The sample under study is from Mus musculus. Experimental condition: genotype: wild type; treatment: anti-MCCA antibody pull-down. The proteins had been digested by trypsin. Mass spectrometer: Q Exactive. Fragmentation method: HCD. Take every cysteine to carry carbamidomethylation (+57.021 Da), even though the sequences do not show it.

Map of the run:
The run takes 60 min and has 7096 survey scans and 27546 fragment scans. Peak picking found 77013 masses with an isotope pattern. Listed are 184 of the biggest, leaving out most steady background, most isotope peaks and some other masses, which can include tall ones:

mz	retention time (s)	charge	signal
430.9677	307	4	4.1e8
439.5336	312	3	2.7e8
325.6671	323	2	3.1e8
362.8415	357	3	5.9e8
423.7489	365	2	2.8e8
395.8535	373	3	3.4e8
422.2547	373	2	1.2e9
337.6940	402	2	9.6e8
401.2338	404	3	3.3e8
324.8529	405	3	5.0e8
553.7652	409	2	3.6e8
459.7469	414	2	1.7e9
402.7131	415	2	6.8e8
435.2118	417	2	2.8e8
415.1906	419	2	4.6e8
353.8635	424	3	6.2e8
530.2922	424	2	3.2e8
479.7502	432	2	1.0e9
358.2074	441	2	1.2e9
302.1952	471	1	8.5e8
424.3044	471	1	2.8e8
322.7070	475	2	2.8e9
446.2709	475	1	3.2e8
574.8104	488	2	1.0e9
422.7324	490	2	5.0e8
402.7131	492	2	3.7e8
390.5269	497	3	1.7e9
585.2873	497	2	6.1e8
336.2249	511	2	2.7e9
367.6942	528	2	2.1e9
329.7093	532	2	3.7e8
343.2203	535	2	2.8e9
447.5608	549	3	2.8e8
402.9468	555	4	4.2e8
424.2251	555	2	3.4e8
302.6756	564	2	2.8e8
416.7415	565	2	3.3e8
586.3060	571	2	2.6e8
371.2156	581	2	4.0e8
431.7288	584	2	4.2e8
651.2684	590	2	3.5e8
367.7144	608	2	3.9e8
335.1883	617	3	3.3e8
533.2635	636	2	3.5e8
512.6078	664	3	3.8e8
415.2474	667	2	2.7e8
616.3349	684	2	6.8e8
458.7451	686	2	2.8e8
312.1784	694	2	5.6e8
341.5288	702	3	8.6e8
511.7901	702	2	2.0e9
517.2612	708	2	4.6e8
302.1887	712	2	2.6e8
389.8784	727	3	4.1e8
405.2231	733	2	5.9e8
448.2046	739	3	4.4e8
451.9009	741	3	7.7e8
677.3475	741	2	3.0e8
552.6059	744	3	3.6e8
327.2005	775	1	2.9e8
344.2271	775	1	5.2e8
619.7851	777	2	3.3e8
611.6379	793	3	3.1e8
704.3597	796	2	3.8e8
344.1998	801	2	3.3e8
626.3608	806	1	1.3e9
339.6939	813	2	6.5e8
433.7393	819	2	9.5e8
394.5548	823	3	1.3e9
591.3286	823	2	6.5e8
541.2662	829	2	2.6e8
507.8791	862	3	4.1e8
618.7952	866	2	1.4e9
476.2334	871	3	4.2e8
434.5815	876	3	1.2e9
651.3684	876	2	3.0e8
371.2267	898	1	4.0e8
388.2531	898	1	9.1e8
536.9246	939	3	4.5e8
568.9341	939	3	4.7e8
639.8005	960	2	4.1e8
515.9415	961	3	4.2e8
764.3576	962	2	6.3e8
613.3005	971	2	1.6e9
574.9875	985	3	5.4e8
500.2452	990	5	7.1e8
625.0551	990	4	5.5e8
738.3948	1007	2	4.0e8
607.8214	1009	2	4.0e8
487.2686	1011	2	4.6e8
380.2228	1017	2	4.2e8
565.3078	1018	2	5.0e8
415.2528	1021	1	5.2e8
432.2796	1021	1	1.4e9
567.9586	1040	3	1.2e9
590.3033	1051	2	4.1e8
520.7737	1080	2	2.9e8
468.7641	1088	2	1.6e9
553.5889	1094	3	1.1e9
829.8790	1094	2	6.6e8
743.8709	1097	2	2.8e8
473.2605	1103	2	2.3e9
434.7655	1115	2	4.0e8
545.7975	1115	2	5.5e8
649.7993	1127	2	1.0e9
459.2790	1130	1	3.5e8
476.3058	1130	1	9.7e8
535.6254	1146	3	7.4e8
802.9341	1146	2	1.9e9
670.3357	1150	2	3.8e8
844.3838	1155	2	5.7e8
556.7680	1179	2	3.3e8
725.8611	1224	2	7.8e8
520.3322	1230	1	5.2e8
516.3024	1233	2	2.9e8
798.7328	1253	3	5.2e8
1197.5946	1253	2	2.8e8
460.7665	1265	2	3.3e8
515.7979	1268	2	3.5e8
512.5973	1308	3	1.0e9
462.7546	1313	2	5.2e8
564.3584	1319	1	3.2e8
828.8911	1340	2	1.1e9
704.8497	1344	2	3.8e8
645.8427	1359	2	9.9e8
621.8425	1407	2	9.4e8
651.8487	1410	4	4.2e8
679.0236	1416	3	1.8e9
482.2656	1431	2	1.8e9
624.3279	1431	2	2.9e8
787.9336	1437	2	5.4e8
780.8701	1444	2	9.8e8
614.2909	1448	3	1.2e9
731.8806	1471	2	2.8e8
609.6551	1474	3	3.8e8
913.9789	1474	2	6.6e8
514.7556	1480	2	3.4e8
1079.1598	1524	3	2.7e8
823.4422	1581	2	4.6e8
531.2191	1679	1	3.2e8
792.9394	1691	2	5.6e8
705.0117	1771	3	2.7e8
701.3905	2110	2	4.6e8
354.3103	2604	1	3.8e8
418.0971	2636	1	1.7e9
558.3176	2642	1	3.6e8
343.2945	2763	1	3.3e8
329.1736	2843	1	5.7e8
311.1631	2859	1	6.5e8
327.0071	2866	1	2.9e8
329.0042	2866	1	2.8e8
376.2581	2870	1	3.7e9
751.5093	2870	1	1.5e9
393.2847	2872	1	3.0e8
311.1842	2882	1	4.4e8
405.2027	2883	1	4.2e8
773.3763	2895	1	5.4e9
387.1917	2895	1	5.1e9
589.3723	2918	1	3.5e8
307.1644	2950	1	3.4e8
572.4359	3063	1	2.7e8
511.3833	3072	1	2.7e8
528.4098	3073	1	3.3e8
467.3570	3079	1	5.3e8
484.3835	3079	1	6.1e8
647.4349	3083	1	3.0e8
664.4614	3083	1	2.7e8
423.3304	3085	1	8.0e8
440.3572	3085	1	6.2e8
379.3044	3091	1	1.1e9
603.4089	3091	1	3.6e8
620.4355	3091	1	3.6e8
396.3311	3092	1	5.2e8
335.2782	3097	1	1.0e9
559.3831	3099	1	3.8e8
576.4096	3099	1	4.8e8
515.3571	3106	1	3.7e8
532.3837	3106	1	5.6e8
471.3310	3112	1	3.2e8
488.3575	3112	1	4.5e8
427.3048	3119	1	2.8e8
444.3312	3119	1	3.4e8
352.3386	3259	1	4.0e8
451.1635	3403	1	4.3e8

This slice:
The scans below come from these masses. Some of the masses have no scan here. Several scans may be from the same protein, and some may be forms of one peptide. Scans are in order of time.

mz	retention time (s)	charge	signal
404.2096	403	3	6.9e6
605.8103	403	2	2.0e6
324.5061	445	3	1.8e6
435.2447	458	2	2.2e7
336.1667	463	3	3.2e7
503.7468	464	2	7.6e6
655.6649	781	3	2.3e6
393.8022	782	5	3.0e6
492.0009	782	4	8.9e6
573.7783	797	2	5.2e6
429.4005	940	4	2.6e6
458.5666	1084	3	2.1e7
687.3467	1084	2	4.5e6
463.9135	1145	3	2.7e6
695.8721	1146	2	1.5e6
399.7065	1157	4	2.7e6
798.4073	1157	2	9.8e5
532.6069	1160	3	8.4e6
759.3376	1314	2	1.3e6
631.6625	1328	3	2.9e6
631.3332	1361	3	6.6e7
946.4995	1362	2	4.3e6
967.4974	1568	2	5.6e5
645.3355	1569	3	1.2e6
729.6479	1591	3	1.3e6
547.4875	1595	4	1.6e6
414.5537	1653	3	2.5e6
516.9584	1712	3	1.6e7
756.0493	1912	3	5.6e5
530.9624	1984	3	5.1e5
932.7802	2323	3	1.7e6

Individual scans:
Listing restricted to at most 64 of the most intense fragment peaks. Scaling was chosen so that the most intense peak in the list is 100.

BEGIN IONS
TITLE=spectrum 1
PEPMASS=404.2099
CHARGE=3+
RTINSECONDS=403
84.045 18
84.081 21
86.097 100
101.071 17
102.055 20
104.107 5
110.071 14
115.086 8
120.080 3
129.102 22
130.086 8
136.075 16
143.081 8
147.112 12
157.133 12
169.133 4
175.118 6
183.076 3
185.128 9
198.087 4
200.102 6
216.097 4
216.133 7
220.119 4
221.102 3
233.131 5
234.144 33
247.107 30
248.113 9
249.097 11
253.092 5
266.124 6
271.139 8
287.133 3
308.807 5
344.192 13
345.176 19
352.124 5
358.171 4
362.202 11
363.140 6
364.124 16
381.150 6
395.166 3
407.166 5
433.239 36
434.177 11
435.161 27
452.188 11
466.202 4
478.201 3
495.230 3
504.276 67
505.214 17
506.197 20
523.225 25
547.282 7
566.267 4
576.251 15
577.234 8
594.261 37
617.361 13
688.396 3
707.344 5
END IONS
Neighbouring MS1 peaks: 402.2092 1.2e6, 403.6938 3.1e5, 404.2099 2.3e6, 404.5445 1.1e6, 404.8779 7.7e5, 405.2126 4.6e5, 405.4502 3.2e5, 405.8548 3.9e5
Fragment assignments: 84.045 (Q-NH3 immonium), 84.081 (K-NH3 immonium), 86.097 (L/I immonium), 101.071 (a1), 110.071 (H immonium), 115.086 (int. AA-CO), 129.102 (y1-H2O), 130.086 (y1-NH3), 143.081 (int. AA), 147.112 (y1), 157.133 (int. AL-CO), 185.128 (int. AL), 198.087 (int. QS-H2O), 200.102 (int. AQ), 216.097 (int. QS), 216.133 (y2-H2O), 234.144 (y2), 248.113 (b2-H2O), 249.097 (b2-NH3), 253.092 (int. HD), 266.124 (b2), 271.139 (int. AAQ), 287.133 (int. AQS), 344.192 (y3-H2O), 345.176 (y3-NH3), 358.171 (int. AAQS), 362.202 (y3), 363.140 (b3-H2O), 364.124 (b3-NH3), 381.150 (b3), 395.166 (int. HDAA), 433.239 (y4), 434.177 (b4-H2O), 435.161 (b4-NH3), 452.188 (b4), 495.230 (a5), 504.276 (y5), 505.214 (b5-H2O), 506.197 (b5-NH3), 523.225 (b5), 566.267 (a6), 576.251 (b6-H2O), 577.234 (b6-NH3), 594.261 (b6), 617.361 (y6), 688.396 (y7), 707.344 (b7)
Ranking:
- QHDAAALAAQSK (prob. 0.99)
Source protein: a variant or close relative of Actin-binding LIM protein 1 (Ablim1, Q8K4G5)

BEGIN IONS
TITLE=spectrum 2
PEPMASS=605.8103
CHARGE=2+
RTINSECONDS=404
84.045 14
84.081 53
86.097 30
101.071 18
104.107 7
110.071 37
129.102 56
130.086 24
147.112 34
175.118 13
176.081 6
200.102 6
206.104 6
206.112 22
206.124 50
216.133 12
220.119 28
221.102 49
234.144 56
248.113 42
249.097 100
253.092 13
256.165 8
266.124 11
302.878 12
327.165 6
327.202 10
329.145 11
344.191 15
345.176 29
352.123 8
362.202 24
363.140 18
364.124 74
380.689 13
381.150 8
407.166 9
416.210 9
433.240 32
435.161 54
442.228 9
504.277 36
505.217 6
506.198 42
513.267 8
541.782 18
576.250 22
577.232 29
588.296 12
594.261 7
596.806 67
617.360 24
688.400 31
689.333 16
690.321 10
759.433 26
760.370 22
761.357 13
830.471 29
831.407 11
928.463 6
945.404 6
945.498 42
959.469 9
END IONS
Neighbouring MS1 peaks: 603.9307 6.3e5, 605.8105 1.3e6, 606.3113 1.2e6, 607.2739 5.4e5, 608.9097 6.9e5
The same neutral mass as scan 1, in a different charge state and at about the same time. The peaks in common include scan 1's b6, y1, y2, y3, y4, y5, y6 and y7.
Fragment assignments: 84.045 (Q-NH3 immonium), 84.081 (K-NH3 immonium), 86.097 (L/I immonium), 101.071 (a1), 110.071 (H immonium), 129.102 (y1-H2O), 130.086 (y1-NH3), 147.112 (y1), 200.102 (int. AQ), 216.133 (y2-H2O), 234.144 (y2), 248.113 (b2-H2O), 249.097 (b2-NH3), 253.092 (int. HD), 256.165 (int. AAL), 266.124 (b2), 327.202 (int. AAAL), 329.145 (int. DAAA), 344.191 (y3-H2O), 345.176 (y3-NH3), 362.202 (y3), 363.140 (b3-H2O), 364.124 (b3-NH3), 380.689 (b8-H2O++), 381.150 (b3), 416.210 (y4-NH3), 433.240 (y4), 435.161 (b4-NH3), 504.277 (y5), 505.217 (b5-H2O), 506.198 (b5-NH3), 541.782 (y11++), 576.250 (b6-H2O), 577.232 (b6-NH3), 594.261 (b6), 596.806 (precursor-H2O++), 617.360 (y6), 688.400 (y7), 689.333 (b7-H2O), 690.321 (b7-NH3), 759.433 (y8), 760.370 (b8-H2O), 761.357 (b8-NH3), 830.471 (y9), 831.407 (b9-H2O), 928.463 (y10-NH3), 945.498 (y10), 959.469 (b10-H2O)
Ranking:
- QHDAAALAAQSK (prob. 0.99)
Source protein: a variant or close relative of Actin-binding LIM protein 1 (Ablim1, Q8K4G5)

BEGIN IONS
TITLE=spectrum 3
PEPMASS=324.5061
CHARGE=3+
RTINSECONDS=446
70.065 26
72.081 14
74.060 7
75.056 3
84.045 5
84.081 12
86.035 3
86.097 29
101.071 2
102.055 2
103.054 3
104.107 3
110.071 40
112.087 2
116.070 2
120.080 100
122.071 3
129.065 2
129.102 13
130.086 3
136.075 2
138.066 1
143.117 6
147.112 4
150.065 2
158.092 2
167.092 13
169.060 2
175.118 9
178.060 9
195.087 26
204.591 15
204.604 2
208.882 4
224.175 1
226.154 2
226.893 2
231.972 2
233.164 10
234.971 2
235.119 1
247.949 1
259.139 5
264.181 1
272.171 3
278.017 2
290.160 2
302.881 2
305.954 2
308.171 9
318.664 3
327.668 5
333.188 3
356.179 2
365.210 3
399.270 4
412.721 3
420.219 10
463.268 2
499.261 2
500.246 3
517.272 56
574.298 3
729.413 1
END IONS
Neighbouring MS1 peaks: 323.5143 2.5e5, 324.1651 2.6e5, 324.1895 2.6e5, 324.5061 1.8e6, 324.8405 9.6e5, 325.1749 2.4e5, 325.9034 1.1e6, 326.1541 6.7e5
Fragment assignments: 70.065 (P immonium), 74.060 (T immonium), 86.097 (L/I immonium), 110.071 (H immonium), 112.087 (R-NH3 immonium), 120.080 (F immonium), 158.092 (y1-NH3), 167.092 (int. GH-CO), 175.118 (y1), 195.087 (int. GH), 233.164 (a2), 235.119 (int. HP), 259.139 (y5++), 308.171 (int. LGH), 318.664 (y6-H2O++), 327.668 (y6++), 333.188 (y3), 356.179 (y7++), 412.721 (y8++), 420.219 (y4), 499.261 (y5-H2O), 500.246 (y5-NH3), 517.272 (y5)
Ranking:
- FLGHPSGTR (prob. 0.99)
Source protein: KN motif and ankyrin repeat domain-containing protein 2 (Kank2, Q8BX02)

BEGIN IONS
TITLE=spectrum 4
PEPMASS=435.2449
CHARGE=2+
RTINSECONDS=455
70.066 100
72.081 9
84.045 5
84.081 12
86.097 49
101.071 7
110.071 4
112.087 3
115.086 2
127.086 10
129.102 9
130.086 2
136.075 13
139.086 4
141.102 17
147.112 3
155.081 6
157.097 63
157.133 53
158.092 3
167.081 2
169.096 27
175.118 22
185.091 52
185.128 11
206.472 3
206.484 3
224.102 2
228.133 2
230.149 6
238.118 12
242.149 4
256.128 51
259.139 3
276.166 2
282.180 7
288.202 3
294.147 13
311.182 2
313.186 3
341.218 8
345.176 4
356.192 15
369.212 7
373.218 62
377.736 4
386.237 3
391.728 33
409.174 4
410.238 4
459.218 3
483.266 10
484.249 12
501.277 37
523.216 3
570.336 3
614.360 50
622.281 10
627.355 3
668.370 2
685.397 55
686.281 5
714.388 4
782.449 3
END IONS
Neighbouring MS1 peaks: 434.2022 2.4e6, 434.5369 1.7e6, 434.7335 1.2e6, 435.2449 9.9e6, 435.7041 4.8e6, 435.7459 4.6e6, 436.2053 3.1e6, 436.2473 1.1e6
Fragment assignments: 70.066 (P immonium), 84.045 (Q-NH3 immonium), 86.097 (L/I immonium), 101.071 (Q immonium), 112.087 (R-NH3 immonium), 141.102 (int. PA-CO), 157.097 (a2), 157.133 (int. AL-CO), 158.092 (y1-NH3), 167.081 (b2-H2O), 169.096 (int. PA), 175.118 (y1), 185.091 (b2), 185.128 (int. AL), 228.133 (a3), 238.118 (b3-H2O), 242.149 (int. LQ), 256.128 (b3), 259.139 (y2-NH3), 276.166 (y2), 282.180 (int. PAL), 313.186 (int. ALQ), 341.218 (a4), 356.192 (y3-NH3), 369.212 (b4), 373.218 (y3), 391.728 (y7++), 410.238 (int. PALQ), 483.266 (y4-H2O), 484.249 (y4-NH3), 501.277 (y4), 614.360 (y5), 668.370 (y6-NH3), 685.397 (y6), 782.449 (y7)
Ranking:
- SPALQPTR (prob. 0.99)
Source protein: a variant or close relative of Actin-binding LIM protein 1 (Ablim1, Q8K4G5)

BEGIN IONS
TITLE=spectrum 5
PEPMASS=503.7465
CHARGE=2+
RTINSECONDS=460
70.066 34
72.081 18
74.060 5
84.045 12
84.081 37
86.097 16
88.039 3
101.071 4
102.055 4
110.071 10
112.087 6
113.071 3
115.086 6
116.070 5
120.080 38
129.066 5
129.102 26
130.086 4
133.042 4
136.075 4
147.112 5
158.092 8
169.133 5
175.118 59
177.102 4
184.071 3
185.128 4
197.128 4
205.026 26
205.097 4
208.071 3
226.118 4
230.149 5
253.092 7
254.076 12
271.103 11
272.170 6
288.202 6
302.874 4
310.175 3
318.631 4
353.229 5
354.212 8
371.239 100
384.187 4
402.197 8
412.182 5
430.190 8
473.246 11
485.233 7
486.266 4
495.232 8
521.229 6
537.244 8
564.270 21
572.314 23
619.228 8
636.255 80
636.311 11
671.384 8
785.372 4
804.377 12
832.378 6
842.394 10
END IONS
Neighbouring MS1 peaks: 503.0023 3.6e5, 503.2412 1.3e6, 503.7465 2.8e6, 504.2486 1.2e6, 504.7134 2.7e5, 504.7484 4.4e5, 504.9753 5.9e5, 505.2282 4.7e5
Fragment assignments: 70.066 (P immonium), 72.081 (V immonium), 88.039 (D immonium), 112.087 (R-NH3 immonium), 120.080 (F immonium), 133.042 (C(cam) immonium), 158.092 (y1-NH3), 169.133 (int. PV-CO), 175.118 (y1), 177.102 (a2), 197.128 (int. PV), 205.097 (b2), 318.631 (b5++), 353.229 (y3-H2O), 354.212 (y3-NH3), 371.239 (y3), 486.266 (y4), 495.232 (precursor-NH3++), 521.229 (b4), 619.228 (b5-NH3), 636.255 (b5), 785.372 (y6-NH3), 804.377 (a7), 832.378 (b7), 842.394 (y7-NH3)
Ranking:
- FGCRDPVR (prob. 0.98)
Source protein: Glycogen phosphorylase, brain form (Pygb, Q8CI94)

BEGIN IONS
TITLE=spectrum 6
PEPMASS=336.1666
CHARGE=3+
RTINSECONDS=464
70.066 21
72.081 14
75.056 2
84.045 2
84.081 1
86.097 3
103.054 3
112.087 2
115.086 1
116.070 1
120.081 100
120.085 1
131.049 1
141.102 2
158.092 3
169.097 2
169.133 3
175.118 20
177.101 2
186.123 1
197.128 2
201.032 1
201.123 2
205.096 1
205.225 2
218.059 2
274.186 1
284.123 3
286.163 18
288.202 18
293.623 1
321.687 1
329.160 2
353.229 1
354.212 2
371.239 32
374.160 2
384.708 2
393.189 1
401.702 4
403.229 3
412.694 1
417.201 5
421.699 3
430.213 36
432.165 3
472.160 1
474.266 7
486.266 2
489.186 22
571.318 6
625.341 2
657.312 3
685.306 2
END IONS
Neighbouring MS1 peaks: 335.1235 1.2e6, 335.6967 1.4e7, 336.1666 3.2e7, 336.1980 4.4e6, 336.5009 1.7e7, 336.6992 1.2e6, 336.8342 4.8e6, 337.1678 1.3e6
The same neutral mass as scan 5, in a different charge state and at about the same time. Recurring here: scan 5's b2, y1, y3 and y4.
Fragment assignments: 70.066 (P immonium), 72.081 (V immonium), 112.087 (R-NH3 immonium), 120.081 (F immonium), 158.092 (y1-NH3), 169.133 (int. PV-CO), 175.118 (y1), 177.101 (a2), 186.123 (y3++), 197.128 (int. PV), 205.096 (b2), 218.059 (int. GC), 274.186 (y2), 321.687 (y5++), 353.229 (y3-H2O), 354.212 (y3-NH3), 371.239 (y3), 374.160 (int. GCR), 393.189 (y6-NH3++), 401.702 (y6++), 421.699 (y7-NH3++), 430.213 (y7++), 432.165 (int. CRD), 486.266 (y4), 489.186 (int. GCRD), 625.341 (y5-NH3)
Ranking:
- FGCRDPVR (prob. 0.99)
Source protein: Glycogen phosphorylase, brain form (Pygb, Q8CI94)

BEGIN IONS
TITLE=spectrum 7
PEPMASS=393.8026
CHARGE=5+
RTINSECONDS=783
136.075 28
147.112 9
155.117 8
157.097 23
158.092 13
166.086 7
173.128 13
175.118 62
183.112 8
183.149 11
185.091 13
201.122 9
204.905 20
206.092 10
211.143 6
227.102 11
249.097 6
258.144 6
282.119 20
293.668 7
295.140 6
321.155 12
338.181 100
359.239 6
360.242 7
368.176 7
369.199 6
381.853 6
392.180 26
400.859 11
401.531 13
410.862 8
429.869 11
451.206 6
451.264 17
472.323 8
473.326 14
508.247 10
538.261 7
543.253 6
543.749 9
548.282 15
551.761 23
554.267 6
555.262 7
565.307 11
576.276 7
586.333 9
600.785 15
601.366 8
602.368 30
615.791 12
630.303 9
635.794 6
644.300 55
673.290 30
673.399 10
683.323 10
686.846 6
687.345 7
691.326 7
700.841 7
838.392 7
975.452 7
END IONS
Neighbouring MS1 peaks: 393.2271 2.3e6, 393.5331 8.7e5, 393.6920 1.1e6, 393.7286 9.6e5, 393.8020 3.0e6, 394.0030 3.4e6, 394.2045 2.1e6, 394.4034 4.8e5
Fragment assignments: 136.075 (Y immonium), 157.097 (a2), 158.092 (y1-NH3), 175.118 (y1), 185.091 (b2), 295.140 (b3-H2O), 321.155 (y2-NH3), 338.181 (y2), 368.176 (b9+++), 410.862 (b10+++), 429.869 (b11+++), 451.264 (y3), 543.253 (b9-NH3++), 548.282 (y4-NH3), 551.761 (b9++), 565.307 (y4), 615.791 (b10++), 644.300 (b11++), 700.841 (b12++)
Ranking:
- SPQHFHRPDQGINIYR (prob. 0.99)
Source protein: a variant or close relative of Actin-binding LIM protein 1 (Ablim1, Q8K4G5)

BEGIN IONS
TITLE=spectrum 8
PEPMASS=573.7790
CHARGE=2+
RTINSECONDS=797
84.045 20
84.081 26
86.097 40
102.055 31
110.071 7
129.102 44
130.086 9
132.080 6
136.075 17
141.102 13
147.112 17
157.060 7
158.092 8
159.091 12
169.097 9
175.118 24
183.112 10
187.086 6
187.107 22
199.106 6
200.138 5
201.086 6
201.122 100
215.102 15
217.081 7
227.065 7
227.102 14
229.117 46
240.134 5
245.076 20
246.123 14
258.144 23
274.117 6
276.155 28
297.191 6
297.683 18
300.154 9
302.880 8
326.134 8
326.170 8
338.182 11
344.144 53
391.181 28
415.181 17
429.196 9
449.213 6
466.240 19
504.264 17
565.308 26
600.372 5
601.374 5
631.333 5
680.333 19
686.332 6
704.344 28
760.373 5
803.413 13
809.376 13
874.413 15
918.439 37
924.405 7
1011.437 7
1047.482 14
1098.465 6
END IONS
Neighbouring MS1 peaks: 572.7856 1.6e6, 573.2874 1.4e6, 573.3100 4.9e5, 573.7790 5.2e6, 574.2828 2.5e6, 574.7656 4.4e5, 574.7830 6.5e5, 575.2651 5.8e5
Fragment assignments: 84.045 (E-H2O immonium), 84.081 (K-NH3 immonium), 86.097 (L/I immonium), 102.055 (E immonium), 129.102 (y1-H2O), 130.086 (y1-NH3), 147.112 (y1), 187.107 (int. DV-CO), 201.086 (int. EA), 201.122 (a2), 215.102 (int. DV), 217.081 (int. ED-CO), 227.065 (int. ED-H2O), 229.117 (b2), 245.076 (int. ED), 258.144 (y2-H2O), 276.155 (y2), 300.154 (int. VEA), 326.134 (b3-H2O), 344.144 (b3), 391.181 (y3), 415.181 (int. DVEA), 429.196 (int. EALD), 504.264 (y4), 686.332 (y6-H2O), 704.344 (y6), 803.413 (y7), 918.439 (y8), 1047.482 (y9)
Ranking:
- VEDVEALDQ[Deamidated]K (prob. 0.99)
Source protein: Glycogen phosphorylase, brain form (Pygb, Q8CI94)

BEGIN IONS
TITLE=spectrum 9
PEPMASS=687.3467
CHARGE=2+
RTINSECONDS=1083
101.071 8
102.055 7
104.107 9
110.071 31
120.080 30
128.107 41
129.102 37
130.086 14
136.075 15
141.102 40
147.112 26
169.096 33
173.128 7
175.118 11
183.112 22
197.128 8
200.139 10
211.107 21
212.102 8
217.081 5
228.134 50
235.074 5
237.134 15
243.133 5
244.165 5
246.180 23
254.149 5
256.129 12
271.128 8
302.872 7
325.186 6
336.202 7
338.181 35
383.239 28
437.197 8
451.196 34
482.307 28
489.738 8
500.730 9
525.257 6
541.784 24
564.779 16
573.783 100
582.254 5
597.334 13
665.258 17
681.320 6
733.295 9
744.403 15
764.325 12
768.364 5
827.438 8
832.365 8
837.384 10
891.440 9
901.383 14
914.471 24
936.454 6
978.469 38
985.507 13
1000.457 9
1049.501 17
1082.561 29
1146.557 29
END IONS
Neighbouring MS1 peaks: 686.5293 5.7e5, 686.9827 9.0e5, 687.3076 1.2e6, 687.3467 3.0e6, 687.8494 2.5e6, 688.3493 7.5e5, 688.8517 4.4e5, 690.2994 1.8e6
Fragment assignments: 110.071 (H immonium), 120.080 (F immonium), 129.102 (y1-H2O), 130.086 (y1-NH3), 141.102 (int. PA-CO), 147.112 (y1), 169.096 (int. PA), 200.139 (a2), 211.107 (b2-NH3), 212.102 (int. NP), 228.134 (b2), 235.074 (int. SM[Oxidation]), 237.134 (int. VH), 246.180 (y2), 256.129 (int. PAS), 325.186 (b3), 336.202 (int. VHV), 383.239 (y3), 482.307 (y4), 489.738 (y8++), 525.257 (y9++), 541.784 (y10-CH4SO++), 564.779 (y10-H2O++), 573.783 (y10++), 597.334 (y5), 665.258 (int. PASM[Oxidation]FD), 744.403 (y6), 827.438 (y7-CH4SO), 891.440 (y7), 914.471 (y8-CH4SO), 978.469 (y8), 985.507 (y9-CH4SO), 1049.501 (y9), 1082.561 (y10-CH4SO), 1146.557 (y10)
Ranking:
- INPASM[Oxidation]FDVHVK (prob. 0.99)
Source protein: Glycogen phosphorylase, brain form (Pygb, Q8CI94)

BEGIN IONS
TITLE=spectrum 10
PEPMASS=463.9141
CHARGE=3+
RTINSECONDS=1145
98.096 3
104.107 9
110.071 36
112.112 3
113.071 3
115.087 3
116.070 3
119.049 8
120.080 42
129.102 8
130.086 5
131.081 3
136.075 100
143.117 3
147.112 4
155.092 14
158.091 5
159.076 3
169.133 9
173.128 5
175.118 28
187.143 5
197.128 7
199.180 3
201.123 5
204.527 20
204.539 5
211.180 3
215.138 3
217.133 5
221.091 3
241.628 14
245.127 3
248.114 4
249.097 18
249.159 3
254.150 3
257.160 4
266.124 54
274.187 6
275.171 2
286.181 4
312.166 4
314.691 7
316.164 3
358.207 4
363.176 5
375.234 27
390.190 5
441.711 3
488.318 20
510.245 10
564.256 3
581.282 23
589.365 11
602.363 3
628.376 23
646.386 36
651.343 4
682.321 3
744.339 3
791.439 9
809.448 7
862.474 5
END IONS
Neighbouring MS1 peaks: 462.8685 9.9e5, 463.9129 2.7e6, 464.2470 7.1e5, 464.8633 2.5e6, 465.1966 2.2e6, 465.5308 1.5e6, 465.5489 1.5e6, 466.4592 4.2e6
Fragment assignments: 110.071 (H immonium), 120.080 (F immonium), 131.081 (int. GT-CO), 136.075 (Y immonium), 158.091 (y1-NH3), 159.076 (int. GT), 173.128 (int. TV-CO), 175.118 (y1), 187.143 (int. TL-CO), 197.128 (int. TL-H2O), 201.123 (int. TV), 215.138 (int. TL), 217.133 (int. PF-CO), 221.091 (int. YG), 245.127 (int. PF), 248.114 (b2-H2O), 249.097 (b2-NH3), 257.160 (y2-NH3), 266.124 (b2), 274.187 (y2), 286.181 (y5-H2O++), 314.691 (y6-H2O++), 316.164 (int. PFA), 358.207 (y3-NH3), 363.176 (b3), 375.234 (y3), 488.318 (y4), 510.245 (b4), 564.256 (b5-NH3), 581.282 (b5), 589.365 (y5), 628.376 (y6-H2O), 646.386 (y6), 744.339 (b6), 791.439 (y7-H2O), 809.448 (y7), 862.474 (y8-H2O)
Ranking:
- HQPFAYGTLTVR (prob. 0.99)
Source protein: 4'-phosphopantetheine phosphatase (Pank4, Q80YV4)

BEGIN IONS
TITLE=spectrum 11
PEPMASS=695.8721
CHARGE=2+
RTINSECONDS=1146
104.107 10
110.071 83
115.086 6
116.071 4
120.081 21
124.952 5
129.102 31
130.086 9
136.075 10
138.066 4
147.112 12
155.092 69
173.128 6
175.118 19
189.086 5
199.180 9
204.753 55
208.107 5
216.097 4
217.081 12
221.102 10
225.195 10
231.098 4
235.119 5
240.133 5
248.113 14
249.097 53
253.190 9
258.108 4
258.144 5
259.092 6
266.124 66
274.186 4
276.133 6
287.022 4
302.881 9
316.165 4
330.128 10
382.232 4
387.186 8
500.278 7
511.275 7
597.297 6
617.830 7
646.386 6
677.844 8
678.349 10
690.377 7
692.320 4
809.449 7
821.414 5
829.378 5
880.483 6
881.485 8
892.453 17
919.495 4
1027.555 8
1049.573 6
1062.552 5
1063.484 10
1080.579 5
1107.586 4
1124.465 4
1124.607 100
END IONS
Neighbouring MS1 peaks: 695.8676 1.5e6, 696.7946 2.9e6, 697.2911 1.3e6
Fragment assignments: 110.071 (H immonium), 120.081 (F immonium), 136.075 (Y immonium), 175.118 (y1), 248.113 (b2-H2O), 249.097 (b2-NH3), 266.124 (b2), 274.186 (y2), 316.165 (int. PFA), 617.830 (y11-H2O++), 646.386 (y6), 809.449 (y7), 880.483 (y8), 881.485 (y8 13C), 1027.555 (y9), 1107.586 (y10-NH3), 1124.607 (y10)
Ranking:
- HQPFAYGTLTVR with an M+1 precursor (prob. 0.90)
Source protein: 4'-phosphopantetheine phosphatase (Pank4, Q80YV4)

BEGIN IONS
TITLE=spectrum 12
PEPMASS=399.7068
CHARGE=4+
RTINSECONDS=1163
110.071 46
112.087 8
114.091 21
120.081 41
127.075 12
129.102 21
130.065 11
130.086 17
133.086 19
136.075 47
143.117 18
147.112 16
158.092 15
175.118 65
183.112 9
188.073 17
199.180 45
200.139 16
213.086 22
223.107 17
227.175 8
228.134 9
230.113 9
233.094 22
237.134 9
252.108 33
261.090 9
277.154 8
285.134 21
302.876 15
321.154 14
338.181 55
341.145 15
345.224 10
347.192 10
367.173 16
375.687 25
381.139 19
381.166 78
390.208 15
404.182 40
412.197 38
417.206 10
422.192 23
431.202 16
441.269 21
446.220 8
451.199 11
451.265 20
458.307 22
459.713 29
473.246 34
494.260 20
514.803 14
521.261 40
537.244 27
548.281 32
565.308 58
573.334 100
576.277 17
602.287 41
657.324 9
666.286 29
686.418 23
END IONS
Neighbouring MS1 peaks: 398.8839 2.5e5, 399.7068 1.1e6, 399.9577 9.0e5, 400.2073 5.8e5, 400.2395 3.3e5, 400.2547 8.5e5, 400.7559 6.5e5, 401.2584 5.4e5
Fragment assignments: 110.071 (H immonium), 112.087 (R-NH3 immonium), 120.081 (F immonium), 136.075 (Y immonium), 158.092 (y1-NH3), 175.118 (y1), 285.134 (b2), 321.154 (y2-NH3), 338.181 (y2), 341.145 (int. PDQ), 367.173 (b6++), 404.182 (b3-H2O), 422.192 (b3), 431.202 (b7++), 451.199 (b8-NH3++), 451.265 (y3), 459.713 (b8++), 521.261 (b4), 548.281 (y4-NH3), 565.308 (y4)
Ranking:
- HFHVPDQGINIYR (prob. 0.99)
Source protein: Actin-binding LIM protein 1 (Ablim1, Q8K4G5)

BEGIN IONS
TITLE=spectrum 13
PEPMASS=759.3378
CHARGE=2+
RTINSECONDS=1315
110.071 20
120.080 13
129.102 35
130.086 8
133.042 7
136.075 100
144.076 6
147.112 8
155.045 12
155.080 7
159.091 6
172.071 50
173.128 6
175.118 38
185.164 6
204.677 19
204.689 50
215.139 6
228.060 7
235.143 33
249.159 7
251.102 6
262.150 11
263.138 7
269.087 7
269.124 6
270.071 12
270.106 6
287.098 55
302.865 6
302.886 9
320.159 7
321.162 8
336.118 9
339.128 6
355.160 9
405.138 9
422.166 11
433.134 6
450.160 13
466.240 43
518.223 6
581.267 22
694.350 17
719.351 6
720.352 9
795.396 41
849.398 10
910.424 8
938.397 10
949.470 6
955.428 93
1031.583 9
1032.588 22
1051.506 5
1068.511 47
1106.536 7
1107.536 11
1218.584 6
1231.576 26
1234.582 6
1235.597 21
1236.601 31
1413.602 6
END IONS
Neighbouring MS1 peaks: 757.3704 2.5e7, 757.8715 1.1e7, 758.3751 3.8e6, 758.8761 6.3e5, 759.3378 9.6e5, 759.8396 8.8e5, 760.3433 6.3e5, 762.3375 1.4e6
Fragment assignments: 133.042 (C(cam) immonium), 136.075 (Y immonium), 144.076 (a2), 155.045 (b2-NH3), 172.071 (b2), 175.118 (y1), 215.139 (int. TL), 269.087 (b3-H2O), 270.071 (b3-NH3), 287.098 (b3), 336.118 (int. GDY), 422.166 (a4), 433.134 (b4-NH3), 450.160 (b4), 466.240 (y3), 581.267 (y4), 694.350 (y5), 795.396 (y6), 938.397 (y7-NH3), 955.428 (y7), 1068.511 (y8), 1231.576 (y9)
Ranking:
- NGDYLCTLDYQR (prob. 0.99)
Source protein: Actin-binding LIM protein 1 (Ablim1, Q8K4G5)

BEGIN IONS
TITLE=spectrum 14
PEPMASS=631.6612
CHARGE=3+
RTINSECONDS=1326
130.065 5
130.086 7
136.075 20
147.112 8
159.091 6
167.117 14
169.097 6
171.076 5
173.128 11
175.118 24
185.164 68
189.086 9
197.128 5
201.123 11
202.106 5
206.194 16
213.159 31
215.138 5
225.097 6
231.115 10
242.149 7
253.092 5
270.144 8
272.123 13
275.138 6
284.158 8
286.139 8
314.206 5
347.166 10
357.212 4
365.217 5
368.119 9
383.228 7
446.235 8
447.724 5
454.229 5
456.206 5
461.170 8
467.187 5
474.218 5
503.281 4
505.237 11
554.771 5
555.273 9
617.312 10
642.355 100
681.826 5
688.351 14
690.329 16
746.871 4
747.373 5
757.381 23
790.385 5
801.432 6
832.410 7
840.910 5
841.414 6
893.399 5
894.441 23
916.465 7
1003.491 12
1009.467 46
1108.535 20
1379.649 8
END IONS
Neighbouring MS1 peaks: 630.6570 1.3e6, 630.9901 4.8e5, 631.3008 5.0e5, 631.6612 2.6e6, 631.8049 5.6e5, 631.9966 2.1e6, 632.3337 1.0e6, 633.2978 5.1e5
Fragment assignments: 171.076 (int. TS-H2O), 173.128 (int. VT-CO), 175.118 (y1), 185.164 (a2), 189.086 (int. TS), 197.128 (int. PV), 201.123 (int. VT), 213.159 (b2), 225.097 (int. N[Deamidated]H-CO), 253.092 (int. N[Deamidated]H), 272.123 (int. GDV), 286.139 (int. IGD), 314.206 (b3), 347.166 (y3), 368.119 (int. N[Deamidated]HD), 383.228 (b4-H2O), 446.235 (y4), 447.724 (y8++), 467.187 (int. VN[Deamidated]HD), 505.237 (y9++), 554.771 (y10++), 617.312 (b12-H2O++), 642.355 (y6), 690.329 (y13++), 746.871 (y14++), 747.373 (y14++ 13C), 757.381 (y7), 790.385 (y15++), 840.910 (y16++), 841.414 (y16++ 13C), 894.441 (y8), 1009.467 (y9), 1108.535 (y10), 1379.649 (y13)
Ranking:
- LVTSIGDVVN[Deamidated]HDPVVGDR (prob. 0.99)
Source protein: Glycogen phosphorylase, brain form (Pygb, Q8CI94)

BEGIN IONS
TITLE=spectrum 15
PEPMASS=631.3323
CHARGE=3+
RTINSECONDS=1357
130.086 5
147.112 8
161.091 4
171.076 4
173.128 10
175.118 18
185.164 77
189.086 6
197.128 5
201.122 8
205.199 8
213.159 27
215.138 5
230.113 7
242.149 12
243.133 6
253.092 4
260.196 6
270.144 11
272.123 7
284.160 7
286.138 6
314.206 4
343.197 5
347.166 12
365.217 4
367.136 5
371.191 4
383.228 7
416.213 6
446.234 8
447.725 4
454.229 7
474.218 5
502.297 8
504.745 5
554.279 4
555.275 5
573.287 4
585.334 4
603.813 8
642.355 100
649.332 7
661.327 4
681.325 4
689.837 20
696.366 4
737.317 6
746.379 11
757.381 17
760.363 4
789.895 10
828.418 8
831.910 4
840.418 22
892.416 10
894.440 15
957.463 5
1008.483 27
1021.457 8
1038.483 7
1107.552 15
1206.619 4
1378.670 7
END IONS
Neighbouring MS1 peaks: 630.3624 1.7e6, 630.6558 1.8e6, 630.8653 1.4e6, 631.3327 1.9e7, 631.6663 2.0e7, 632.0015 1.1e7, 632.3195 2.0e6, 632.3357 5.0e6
Against scan 14, the neutral mass is about 0.99 Da lighter. The peaks in common include that scan's b3, y1, y3, y4, y6, y7, y8 and y8++. Shifted by that mass, divided by the ion's charge: that scan's y9 to 1008.483, y9++ to 504.745, y10 to 1107.552, y10++ to 554.279, y13 to 1378.670.
Fragment assignments: 161.091 (int. TS-CO), 171.076 (int. TS-H2O), 173.128 (int. VT-CO), 175.118 (y1), 185.164 (a2), 189.086 (int. TS), 197.128 (int. PV), 201.122 (int. VT), 213.159 (b2), 253.092 (int. HD), 272.123 (int. GDV), 286.138 (int. IGD), 314.206 (b3), 347.166 (y3), 367.136 (int. NHD), 371.191 (int. GDVV), 383.228 (b4-H2O), 446.234 (y4), 447.725 (y8++), 504.745 (y9++), 554.279 (y10++), 603.813 (y11++), 642.355 (y6), 661.327 (y12++), 681.325 (y13-NH3++), 689.837 (y13++), 746.379 (y14++), 757.381 (y7), 789.895 (y15++), 831.910 (y16-NH3++), 840.418 (y16++), 894.440 (y8), 1008.483 (y9), 1107.552 (y10), 1206.619 (y11), 1378.670 (y13)
Ranking:
- LVTSIGDVVNHDPVVGDR (prob. 0.99)
Source protein: Glycogen phosphorylase, brain form (Pygb, Q8CI94)
Likely co-fragmented peptide: SSIQITGALEDQM[Oxidation]NQLK (3+, m/z 631.32): 147.112 (y1), 260.196 (y2), 416.213 (b4), 502.297 (y4), 649.332 (y5), 892.416 (y7), 1021.457 (y8)

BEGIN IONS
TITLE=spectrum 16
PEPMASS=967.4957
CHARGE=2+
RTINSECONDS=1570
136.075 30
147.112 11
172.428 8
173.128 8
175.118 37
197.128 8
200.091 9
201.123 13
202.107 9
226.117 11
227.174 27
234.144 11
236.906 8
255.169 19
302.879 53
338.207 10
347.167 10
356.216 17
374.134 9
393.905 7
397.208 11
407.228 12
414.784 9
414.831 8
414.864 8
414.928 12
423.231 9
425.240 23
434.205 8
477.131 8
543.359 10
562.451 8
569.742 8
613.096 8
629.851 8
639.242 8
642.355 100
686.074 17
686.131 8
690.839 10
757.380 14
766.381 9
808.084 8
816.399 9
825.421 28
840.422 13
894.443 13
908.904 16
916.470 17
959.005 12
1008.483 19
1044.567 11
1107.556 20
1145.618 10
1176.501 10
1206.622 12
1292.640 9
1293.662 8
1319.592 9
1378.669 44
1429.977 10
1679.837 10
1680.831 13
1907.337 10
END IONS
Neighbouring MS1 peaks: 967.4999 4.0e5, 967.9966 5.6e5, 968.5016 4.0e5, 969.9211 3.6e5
Relative to scan 15, this peptide measures about 42.00 Da heavier. Shared peaks include scan 15's y6, y7, y8, y9, y10, y11, y13 and y16++. Moved by the same mass: that scan's b3 to 356.216.
Fragment assignments: 173.128 (int. VT-CO), 175.118 (y1), 197.128 (int. PV), 201.123 (int. VT), 227.174 (a2), 255.169 (b2), 338.207 (b3-H2O), 347.167 (y3), 356.216 (b3), 425.240 (b4-H2O), 642.355 (y6), 757.380 (y7), 840.422 (y16++), 894.443 (y8), 1008.483 (y9), 1107.556 (y10), 1206.622 (y11), 1292.640 (b12), 1378.669 (y13), 1679.837 (y16), 1680.831 (y16 13C)
Ranking:
- [Acetyl]-LVTSIGDVVNHDPVVGDR (prob. 0.85)
Source protein: Glycogen phosphorylase, brain form (Pygb, Q8CI94)

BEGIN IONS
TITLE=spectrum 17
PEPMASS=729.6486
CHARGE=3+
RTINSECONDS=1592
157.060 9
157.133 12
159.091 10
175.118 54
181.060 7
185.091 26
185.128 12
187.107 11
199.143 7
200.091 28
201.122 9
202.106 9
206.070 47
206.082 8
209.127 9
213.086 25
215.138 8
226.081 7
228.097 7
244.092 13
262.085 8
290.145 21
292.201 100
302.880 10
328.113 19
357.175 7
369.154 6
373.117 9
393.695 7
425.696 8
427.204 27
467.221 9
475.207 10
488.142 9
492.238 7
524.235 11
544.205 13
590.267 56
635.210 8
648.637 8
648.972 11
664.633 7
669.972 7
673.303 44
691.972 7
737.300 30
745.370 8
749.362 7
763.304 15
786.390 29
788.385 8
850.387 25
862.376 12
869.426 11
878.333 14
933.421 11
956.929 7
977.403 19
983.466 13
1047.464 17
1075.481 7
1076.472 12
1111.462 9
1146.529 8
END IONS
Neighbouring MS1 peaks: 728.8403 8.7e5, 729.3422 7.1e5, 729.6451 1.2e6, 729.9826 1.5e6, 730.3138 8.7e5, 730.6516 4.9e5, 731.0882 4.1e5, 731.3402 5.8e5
Fragment assignments: 175.118 (y1), 185.091 (a2), 213.086 (b2), 290.145 (y2), 328.113 (b3), 369.154 (y5++), 373.117 (int. PDC), 393.695 (y6-CH4SO++), 425.696 (y6++), 427.204 (y3), 488.142 (b4), 590.267 (y4), 635.210 (b5), 673.303 (y5-CH4SO), 737.300 (y5), 763.304 (b6), 786.390 (y6-CH4SO), 850.387 (y6), 878.333 (b7), 933.421 (y7-CH4SO), 977.403 (b8), 1047.464 (y8-CH4SO), 1076.472 (b9), 1111.462 (y8), 1146.529 (y9-CH4SO)
Ranking:
- DPDCFKDVVNM[Oxidation]LM[Oxidation]YHDR (prob. 0.99)
Source protein: Glycogen phosphorylase, brain form (Pygb, Q8CI94)

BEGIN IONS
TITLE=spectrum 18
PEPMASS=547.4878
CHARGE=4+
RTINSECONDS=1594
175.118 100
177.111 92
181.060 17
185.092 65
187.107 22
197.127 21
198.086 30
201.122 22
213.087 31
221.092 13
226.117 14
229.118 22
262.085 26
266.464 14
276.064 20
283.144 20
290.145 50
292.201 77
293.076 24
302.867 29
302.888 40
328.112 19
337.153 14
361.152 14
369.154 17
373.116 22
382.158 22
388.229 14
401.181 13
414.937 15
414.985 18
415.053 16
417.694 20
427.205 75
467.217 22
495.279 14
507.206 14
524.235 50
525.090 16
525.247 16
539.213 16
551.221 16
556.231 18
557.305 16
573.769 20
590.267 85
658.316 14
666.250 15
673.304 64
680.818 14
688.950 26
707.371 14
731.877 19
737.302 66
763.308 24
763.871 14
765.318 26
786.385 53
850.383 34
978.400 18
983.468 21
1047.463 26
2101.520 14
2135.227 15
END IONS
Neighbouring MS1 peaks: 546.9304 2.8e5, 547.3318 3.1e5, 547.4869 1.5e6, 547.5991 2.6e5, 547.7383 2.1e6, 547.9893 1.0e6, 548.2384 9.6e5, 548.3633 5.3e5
Fragment assignments: nothing assigned
Ranking: unassigned

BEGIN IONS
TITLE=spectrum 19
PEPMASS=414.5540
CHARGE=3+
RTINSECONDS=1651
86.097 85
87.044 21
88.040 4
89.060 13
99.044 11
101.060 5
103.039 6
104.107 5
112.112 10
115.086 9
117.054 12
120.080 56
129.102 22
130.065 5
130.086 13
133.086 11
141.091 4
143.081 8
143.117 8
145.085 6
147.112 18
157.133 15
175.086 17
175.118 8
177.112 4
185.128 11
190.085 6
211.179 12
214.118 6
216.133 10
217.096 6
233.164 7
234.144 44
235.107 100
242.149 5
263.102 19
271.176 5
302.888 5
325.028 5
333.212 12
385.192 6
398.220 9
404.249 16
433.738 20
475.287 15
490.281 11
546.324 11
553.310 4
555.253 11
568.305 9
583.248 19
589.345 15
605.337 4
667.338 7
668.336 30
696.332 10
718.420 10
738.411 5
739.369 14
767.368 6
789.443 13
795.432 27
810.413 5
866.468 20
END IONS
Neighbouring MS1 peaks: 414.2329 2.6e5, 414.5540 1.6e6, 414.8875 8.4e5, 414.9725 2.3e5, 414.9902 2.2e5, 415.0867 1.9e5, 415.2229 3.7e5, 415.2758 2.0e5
Fragment assignments: nothing assigned
Ranking: no confident match

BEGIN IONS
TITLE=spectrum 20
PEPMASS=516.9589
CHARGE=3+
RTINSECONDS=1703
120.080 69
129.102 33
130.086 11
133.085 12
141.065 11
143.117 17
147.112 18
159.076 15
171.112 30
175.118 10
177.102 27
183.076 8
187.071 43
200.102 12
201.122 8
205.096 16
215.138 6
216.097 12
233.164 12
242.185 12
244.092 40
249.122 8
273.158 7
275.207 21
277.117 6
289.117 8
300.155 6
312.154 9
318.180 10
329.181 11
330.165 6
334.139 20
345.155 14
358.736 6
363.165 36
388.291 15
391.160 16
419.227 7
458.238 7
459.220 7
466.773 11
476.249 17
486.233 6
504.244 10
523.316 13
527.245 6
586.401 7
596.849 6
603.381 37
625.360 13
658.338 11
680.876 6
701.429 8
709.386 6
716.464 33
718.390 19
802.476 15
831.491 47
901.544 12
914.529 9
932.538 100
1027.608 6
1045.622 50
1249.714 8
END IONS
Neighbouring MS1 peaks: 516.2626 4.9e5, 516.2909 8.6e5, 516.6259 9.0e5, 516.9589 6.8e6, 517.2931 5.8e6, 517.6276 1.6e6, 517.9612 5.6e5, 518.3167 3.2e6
Fragment assignments: 120.080 (F immonium), 129.102 (y1-H2O), 130.086 (y1-NH3), 143.117 (a2), 147.112 (y1), 159.076 (int. GE-CO), 171.112 (b2), 177.102 (int. GF-CO), 187.071 (int. GE), 201.122 (int. LS), 205.096 (int. GF), 215.138 (int. LT), 216.097 (int. SQ), 242.185 (int. LK), 244.092 (int. GEG), 275.207 (y2), 300.155 (b3), 312.154 (int. LTD-H2O), 318.180 (int. GFL), 329.181 (int. LSQ), 330.165 (int. LTD), 334.139 (int. EGF), 358.736 (y6++), 388.291 (y3), 391.160 (int. GEGF), 419.227 (int. GFLT), 466.773 (y8++), 476.249 (a5), 486.233 (b5-H2O), 504.244 (b5), 523.316 (y9++), 596.849 (y10++), 603.381 (y5), 625.360 (y11++), 680.876 (y12-H2O++), 709.386 (y13-H2O++), 716.464 (y6), 831.491 (y7), 914.529 (y8-H2O), 932.538 (y8), 1027.608 (y9-H2O), 1045.622 (y9), 1249.714 (y11)
Ranking:
- IGEGFLTDLSQLKK (prob. 0.99)
Source protein: Glycogen phosphorylase, brain form (Pygb, Q8CI94)

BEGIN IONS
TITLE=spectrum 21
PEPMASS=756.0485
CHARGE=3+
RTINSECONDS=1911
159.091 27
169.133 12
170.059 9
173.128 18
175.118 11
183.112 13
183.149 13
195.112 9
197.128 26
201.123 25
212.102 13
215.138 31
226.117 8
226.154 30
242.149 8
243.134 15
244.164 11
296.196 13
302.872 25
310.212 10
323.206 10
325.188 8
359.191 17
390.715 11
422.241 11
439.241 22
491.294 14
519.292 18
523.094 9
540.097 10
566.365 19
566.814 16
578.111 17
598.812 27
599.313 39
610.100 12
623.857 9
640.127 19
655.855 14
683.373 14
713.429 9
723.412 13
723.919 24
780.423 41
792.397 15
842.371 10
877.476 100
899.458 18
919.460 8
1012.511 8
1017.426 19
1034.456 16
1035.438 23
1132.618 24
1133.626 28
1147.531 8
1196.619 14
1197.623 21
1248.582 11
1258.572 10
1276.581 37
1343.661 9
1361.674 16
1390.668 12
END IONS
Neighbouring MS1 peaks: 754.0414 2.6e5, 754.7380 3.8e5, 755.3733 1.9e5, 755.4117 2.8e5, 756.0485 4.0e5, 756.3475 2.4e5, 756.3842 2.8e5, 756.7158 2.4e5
Fragment assignments: 159.091 (W immonium), 215.138 (a2), 243.134 (b2), 325.188 (int. PNL), 359.191 (y3), 390.715 (y7++), 422.241 (int. PPNL), 439.241 (y8++), 519.292 (int. PPPNL), 683.373 (y6), 780.423 (y7), 877.476 (y8), 919.460 (y17++), 1012.511 (y18++), 1017.426 (b9-H2O), 1035.438 (b9), 1248.582 (a11), 1258.572 (b11-H2O), 1276.581 (b11)
Ranking:
- EIWGVEPSDLQIPPPNLPKD and a sodium ion in place of a proton (+21.982 Da), position not fixed by the fragments (prob. 0.40)
Source protein: Glycogen phosphorylase, brain form (Pygb, Q8CI94), if the peptide is right

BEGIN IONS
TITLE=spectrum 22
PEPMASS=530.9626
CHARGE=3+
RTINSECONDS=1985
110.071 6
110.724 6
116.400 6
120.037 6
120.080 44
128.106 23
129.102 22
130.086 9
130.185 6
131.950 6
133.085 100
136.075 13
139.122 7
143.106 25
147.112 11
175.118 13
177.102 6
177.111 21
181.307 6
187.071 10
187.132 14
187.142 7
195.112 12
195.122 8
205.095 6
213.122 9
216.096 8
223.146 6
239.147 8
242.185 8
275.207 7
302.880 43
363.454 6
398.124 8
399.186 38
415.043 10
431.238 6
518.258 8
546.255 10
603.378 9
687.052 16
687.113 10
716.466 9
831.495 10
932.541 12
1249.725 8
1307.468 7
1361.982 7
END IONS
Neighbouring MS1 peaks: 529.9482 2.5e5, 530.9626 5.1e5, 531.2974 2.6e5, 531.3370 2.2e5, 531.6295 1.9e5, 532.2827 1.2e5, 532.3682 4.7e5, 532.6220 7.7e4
Compared with scan 20, this peptide measures about 42.01 Da heavier. Shared peaks include scan 20's y1, y2, y5, y6, y7, y8 and y11. Shifted by that mass: that scan's b2 to 213.122, b5 to 546.255.
Fragment assignments: 120.080 (F immonium), 128.106 (a1), 129.102 (y1-H2O), 130.086 (y1-NH3), 147.112 (y1), 195.112 (b2-H2O), 213.122 (b2), 275.207 (y2), 399.186 (b4), 518.258 (a5), 546.255 (b5), 603.378 (y5), 716.466 (y6), 831.495 (y7), 932.541 (y8), 1249.725 (y11)
Ranking:
- [Acetyl]-IGEGFLTDLSQLKK (prob. 0.90)
Source protein: Glycogen phosphorylase, brain form (Pygb, Q8CI94)

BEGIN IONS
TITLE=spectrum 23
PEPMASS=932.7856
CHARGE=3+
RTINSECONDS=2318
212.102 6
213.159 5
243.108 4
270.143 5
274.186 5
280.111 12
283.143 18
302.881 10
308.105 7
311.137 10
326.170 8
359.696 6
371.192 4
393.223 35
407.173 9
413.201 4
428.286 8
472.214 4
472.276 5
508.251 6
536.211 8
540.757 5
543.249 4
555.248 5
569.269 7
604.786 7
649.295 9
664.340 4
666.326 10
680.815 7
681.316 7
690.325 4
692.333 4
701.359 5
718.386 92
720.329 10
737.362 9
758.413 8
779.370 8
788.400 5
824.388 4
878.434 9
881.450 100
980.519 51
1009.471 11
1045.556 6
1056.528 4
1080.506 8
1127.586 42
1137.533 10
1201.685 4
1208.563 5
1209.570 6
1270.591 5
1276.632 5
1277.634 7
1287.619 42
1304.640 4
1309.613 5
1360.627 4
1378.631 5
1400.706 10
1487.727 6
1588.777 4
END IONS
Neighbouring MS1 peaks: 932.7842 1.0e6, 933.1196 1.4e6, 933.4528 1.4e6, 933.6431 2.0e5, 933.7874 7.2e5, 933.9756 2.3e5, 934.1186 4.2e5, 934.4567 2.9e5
Fragment assignments: 243.108 (int. AGN), 280.111 (int. CF-CO), 283.143 (a2), 308.105 (int. CF), 311.137 (b2), 326.170 (int. PLD), 359.696 (y6++), 393.223 (y3), 407.173 (int. CFV), 508.251 (y4), 536.211 (b5-NH3), 649.295 (b6-NH3), 666.326 (b6), 692.333 (y11-NH3++), 701.359 (y6-NH3), 718.386 (y6), 720.329 (b7-NH3), 737.362 (b7), 824.388 (b8), 878.434 (y26+++), 881.450 (y7), 980.519 (y8), 1009.471 (b11), 1080.506 (b12), 1127.586 (y9), 1137.533 (b13), 1208.563 (b14), 1209.570 (b14 13C), 1270.591 (y10-NH3), 1287.619 (y10), 1309.613 (b15), 1378.631 (b16-H2O), 1400.706 (y11), 1487.727 (y12), 1588.777 (y13)
Ranking:
- YFAGNLASGGAAGATSLCFVYPLDFAR (prob. 0.99)
Source protein: ADP/ATP translocase 1 (Slc25a4, P48962) (or a close relative)

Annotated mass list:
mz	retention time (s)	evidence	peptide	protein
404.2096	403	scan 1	QHDAAALAAQSK	a variant or close relative of Ablim1
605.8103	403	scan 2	QHDAAALAAQSK	a variant or close relative of Ablim1
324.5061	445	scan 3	FLGHPSGTR	Kank2
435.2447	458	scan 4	SPALQPTR	a variant or close relative of Ablim1
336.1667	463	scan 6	FGCRDPVR	Pygb
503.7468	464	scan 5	FGCRDPVR	Pygb
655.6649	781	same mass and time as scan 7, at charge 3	SPQHFHRPDQGINIYR	a variant or close relative of Ablim1
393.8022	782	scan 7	SPQHFHRPDQGINIYR	a variant or close relative of Ablim1
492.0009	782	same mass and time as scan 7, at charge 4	SPQHFHRPDQGINIYR	a variant or close relative of Ablim1
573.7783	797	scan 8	VEDVEALDQ[Deamidated]K	Pygb
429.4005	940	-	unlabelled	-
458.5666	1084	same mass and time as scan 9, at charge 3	INPASM[Oxidation]FDVHVK	Pygb
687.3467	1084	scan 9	INPASM[Oxidation]FDVHVK	Pygb
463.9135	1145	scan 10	HQPFAYGTLTVR	Pank4
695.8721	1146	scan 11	HQPFAYGTLTVR with an M+1 precursor	Pank4
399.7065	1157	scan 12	HFHVPDQGINIYR	Ablim1
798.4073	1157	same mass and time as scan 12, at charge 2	HFHVPDQGINIYR	Ablim1
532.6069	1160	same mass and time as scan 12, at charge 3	HFHVPDQGINIYR	Ablim1
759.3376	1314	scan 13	NGDYLCTLDYQR	Ablim1
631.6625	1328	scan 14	LVTSIGDVVN[Deamidated]HDPVVGDR	Pygb
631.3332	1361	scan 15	LVTSIGDVVNHDPVVGDR	Pygb
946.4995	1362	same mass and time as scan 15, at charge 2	LVTSIGDVVNHDPVVGDR	Pygb
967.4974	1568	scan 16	[Acetyl]-LVTSIGDVVNHDPVVGDR	Pygb
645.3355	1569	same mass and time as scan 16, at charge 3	[Acetyl]-LVTSIGDVVNHDPVVGDR	Pygb
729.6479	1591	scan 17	DPDCFKDVVNM[Oxidation]LM[Oxidation]YHDR	Pygb
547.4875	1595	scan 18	unlabelled	-
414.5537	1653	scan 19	unlabelled	-
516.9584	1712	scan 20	IGEGFLTDLSQLKK	Pygb
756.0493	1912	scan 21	EIWGVEPSDLQIPPPNLPKD with a sodium ion in place of a proton (+21.982 Da); the site is not settled (only a guess)	Pygb, if the peptide is right
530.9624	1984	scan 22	[Acetyl]-IGEGFLTDLSQLKK	Pygb
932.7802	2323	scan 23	YFAGNLASGGAAGATSLCFVYPLDFAR	Slc25a4 (or a close relative)

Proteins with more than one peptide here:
- Scans 1, 2, 4, 7, 12 and 13: 5 peptides of Actin-binding LIM protein 1 (Ablim1, Q8K4G5) or of its close relatives.
- Scans 5, 6, 8, 9, 14, 15, 16, 17, 20 and 22: 6 peptides of Glycogen phosphorylase, brain form (Pygb, Q8CI94). These scans cover residues 317-324, 508-521, 558-569, 623-640, 716-725 and 755-771 of its 843 residues. Scan 21 may belong here too.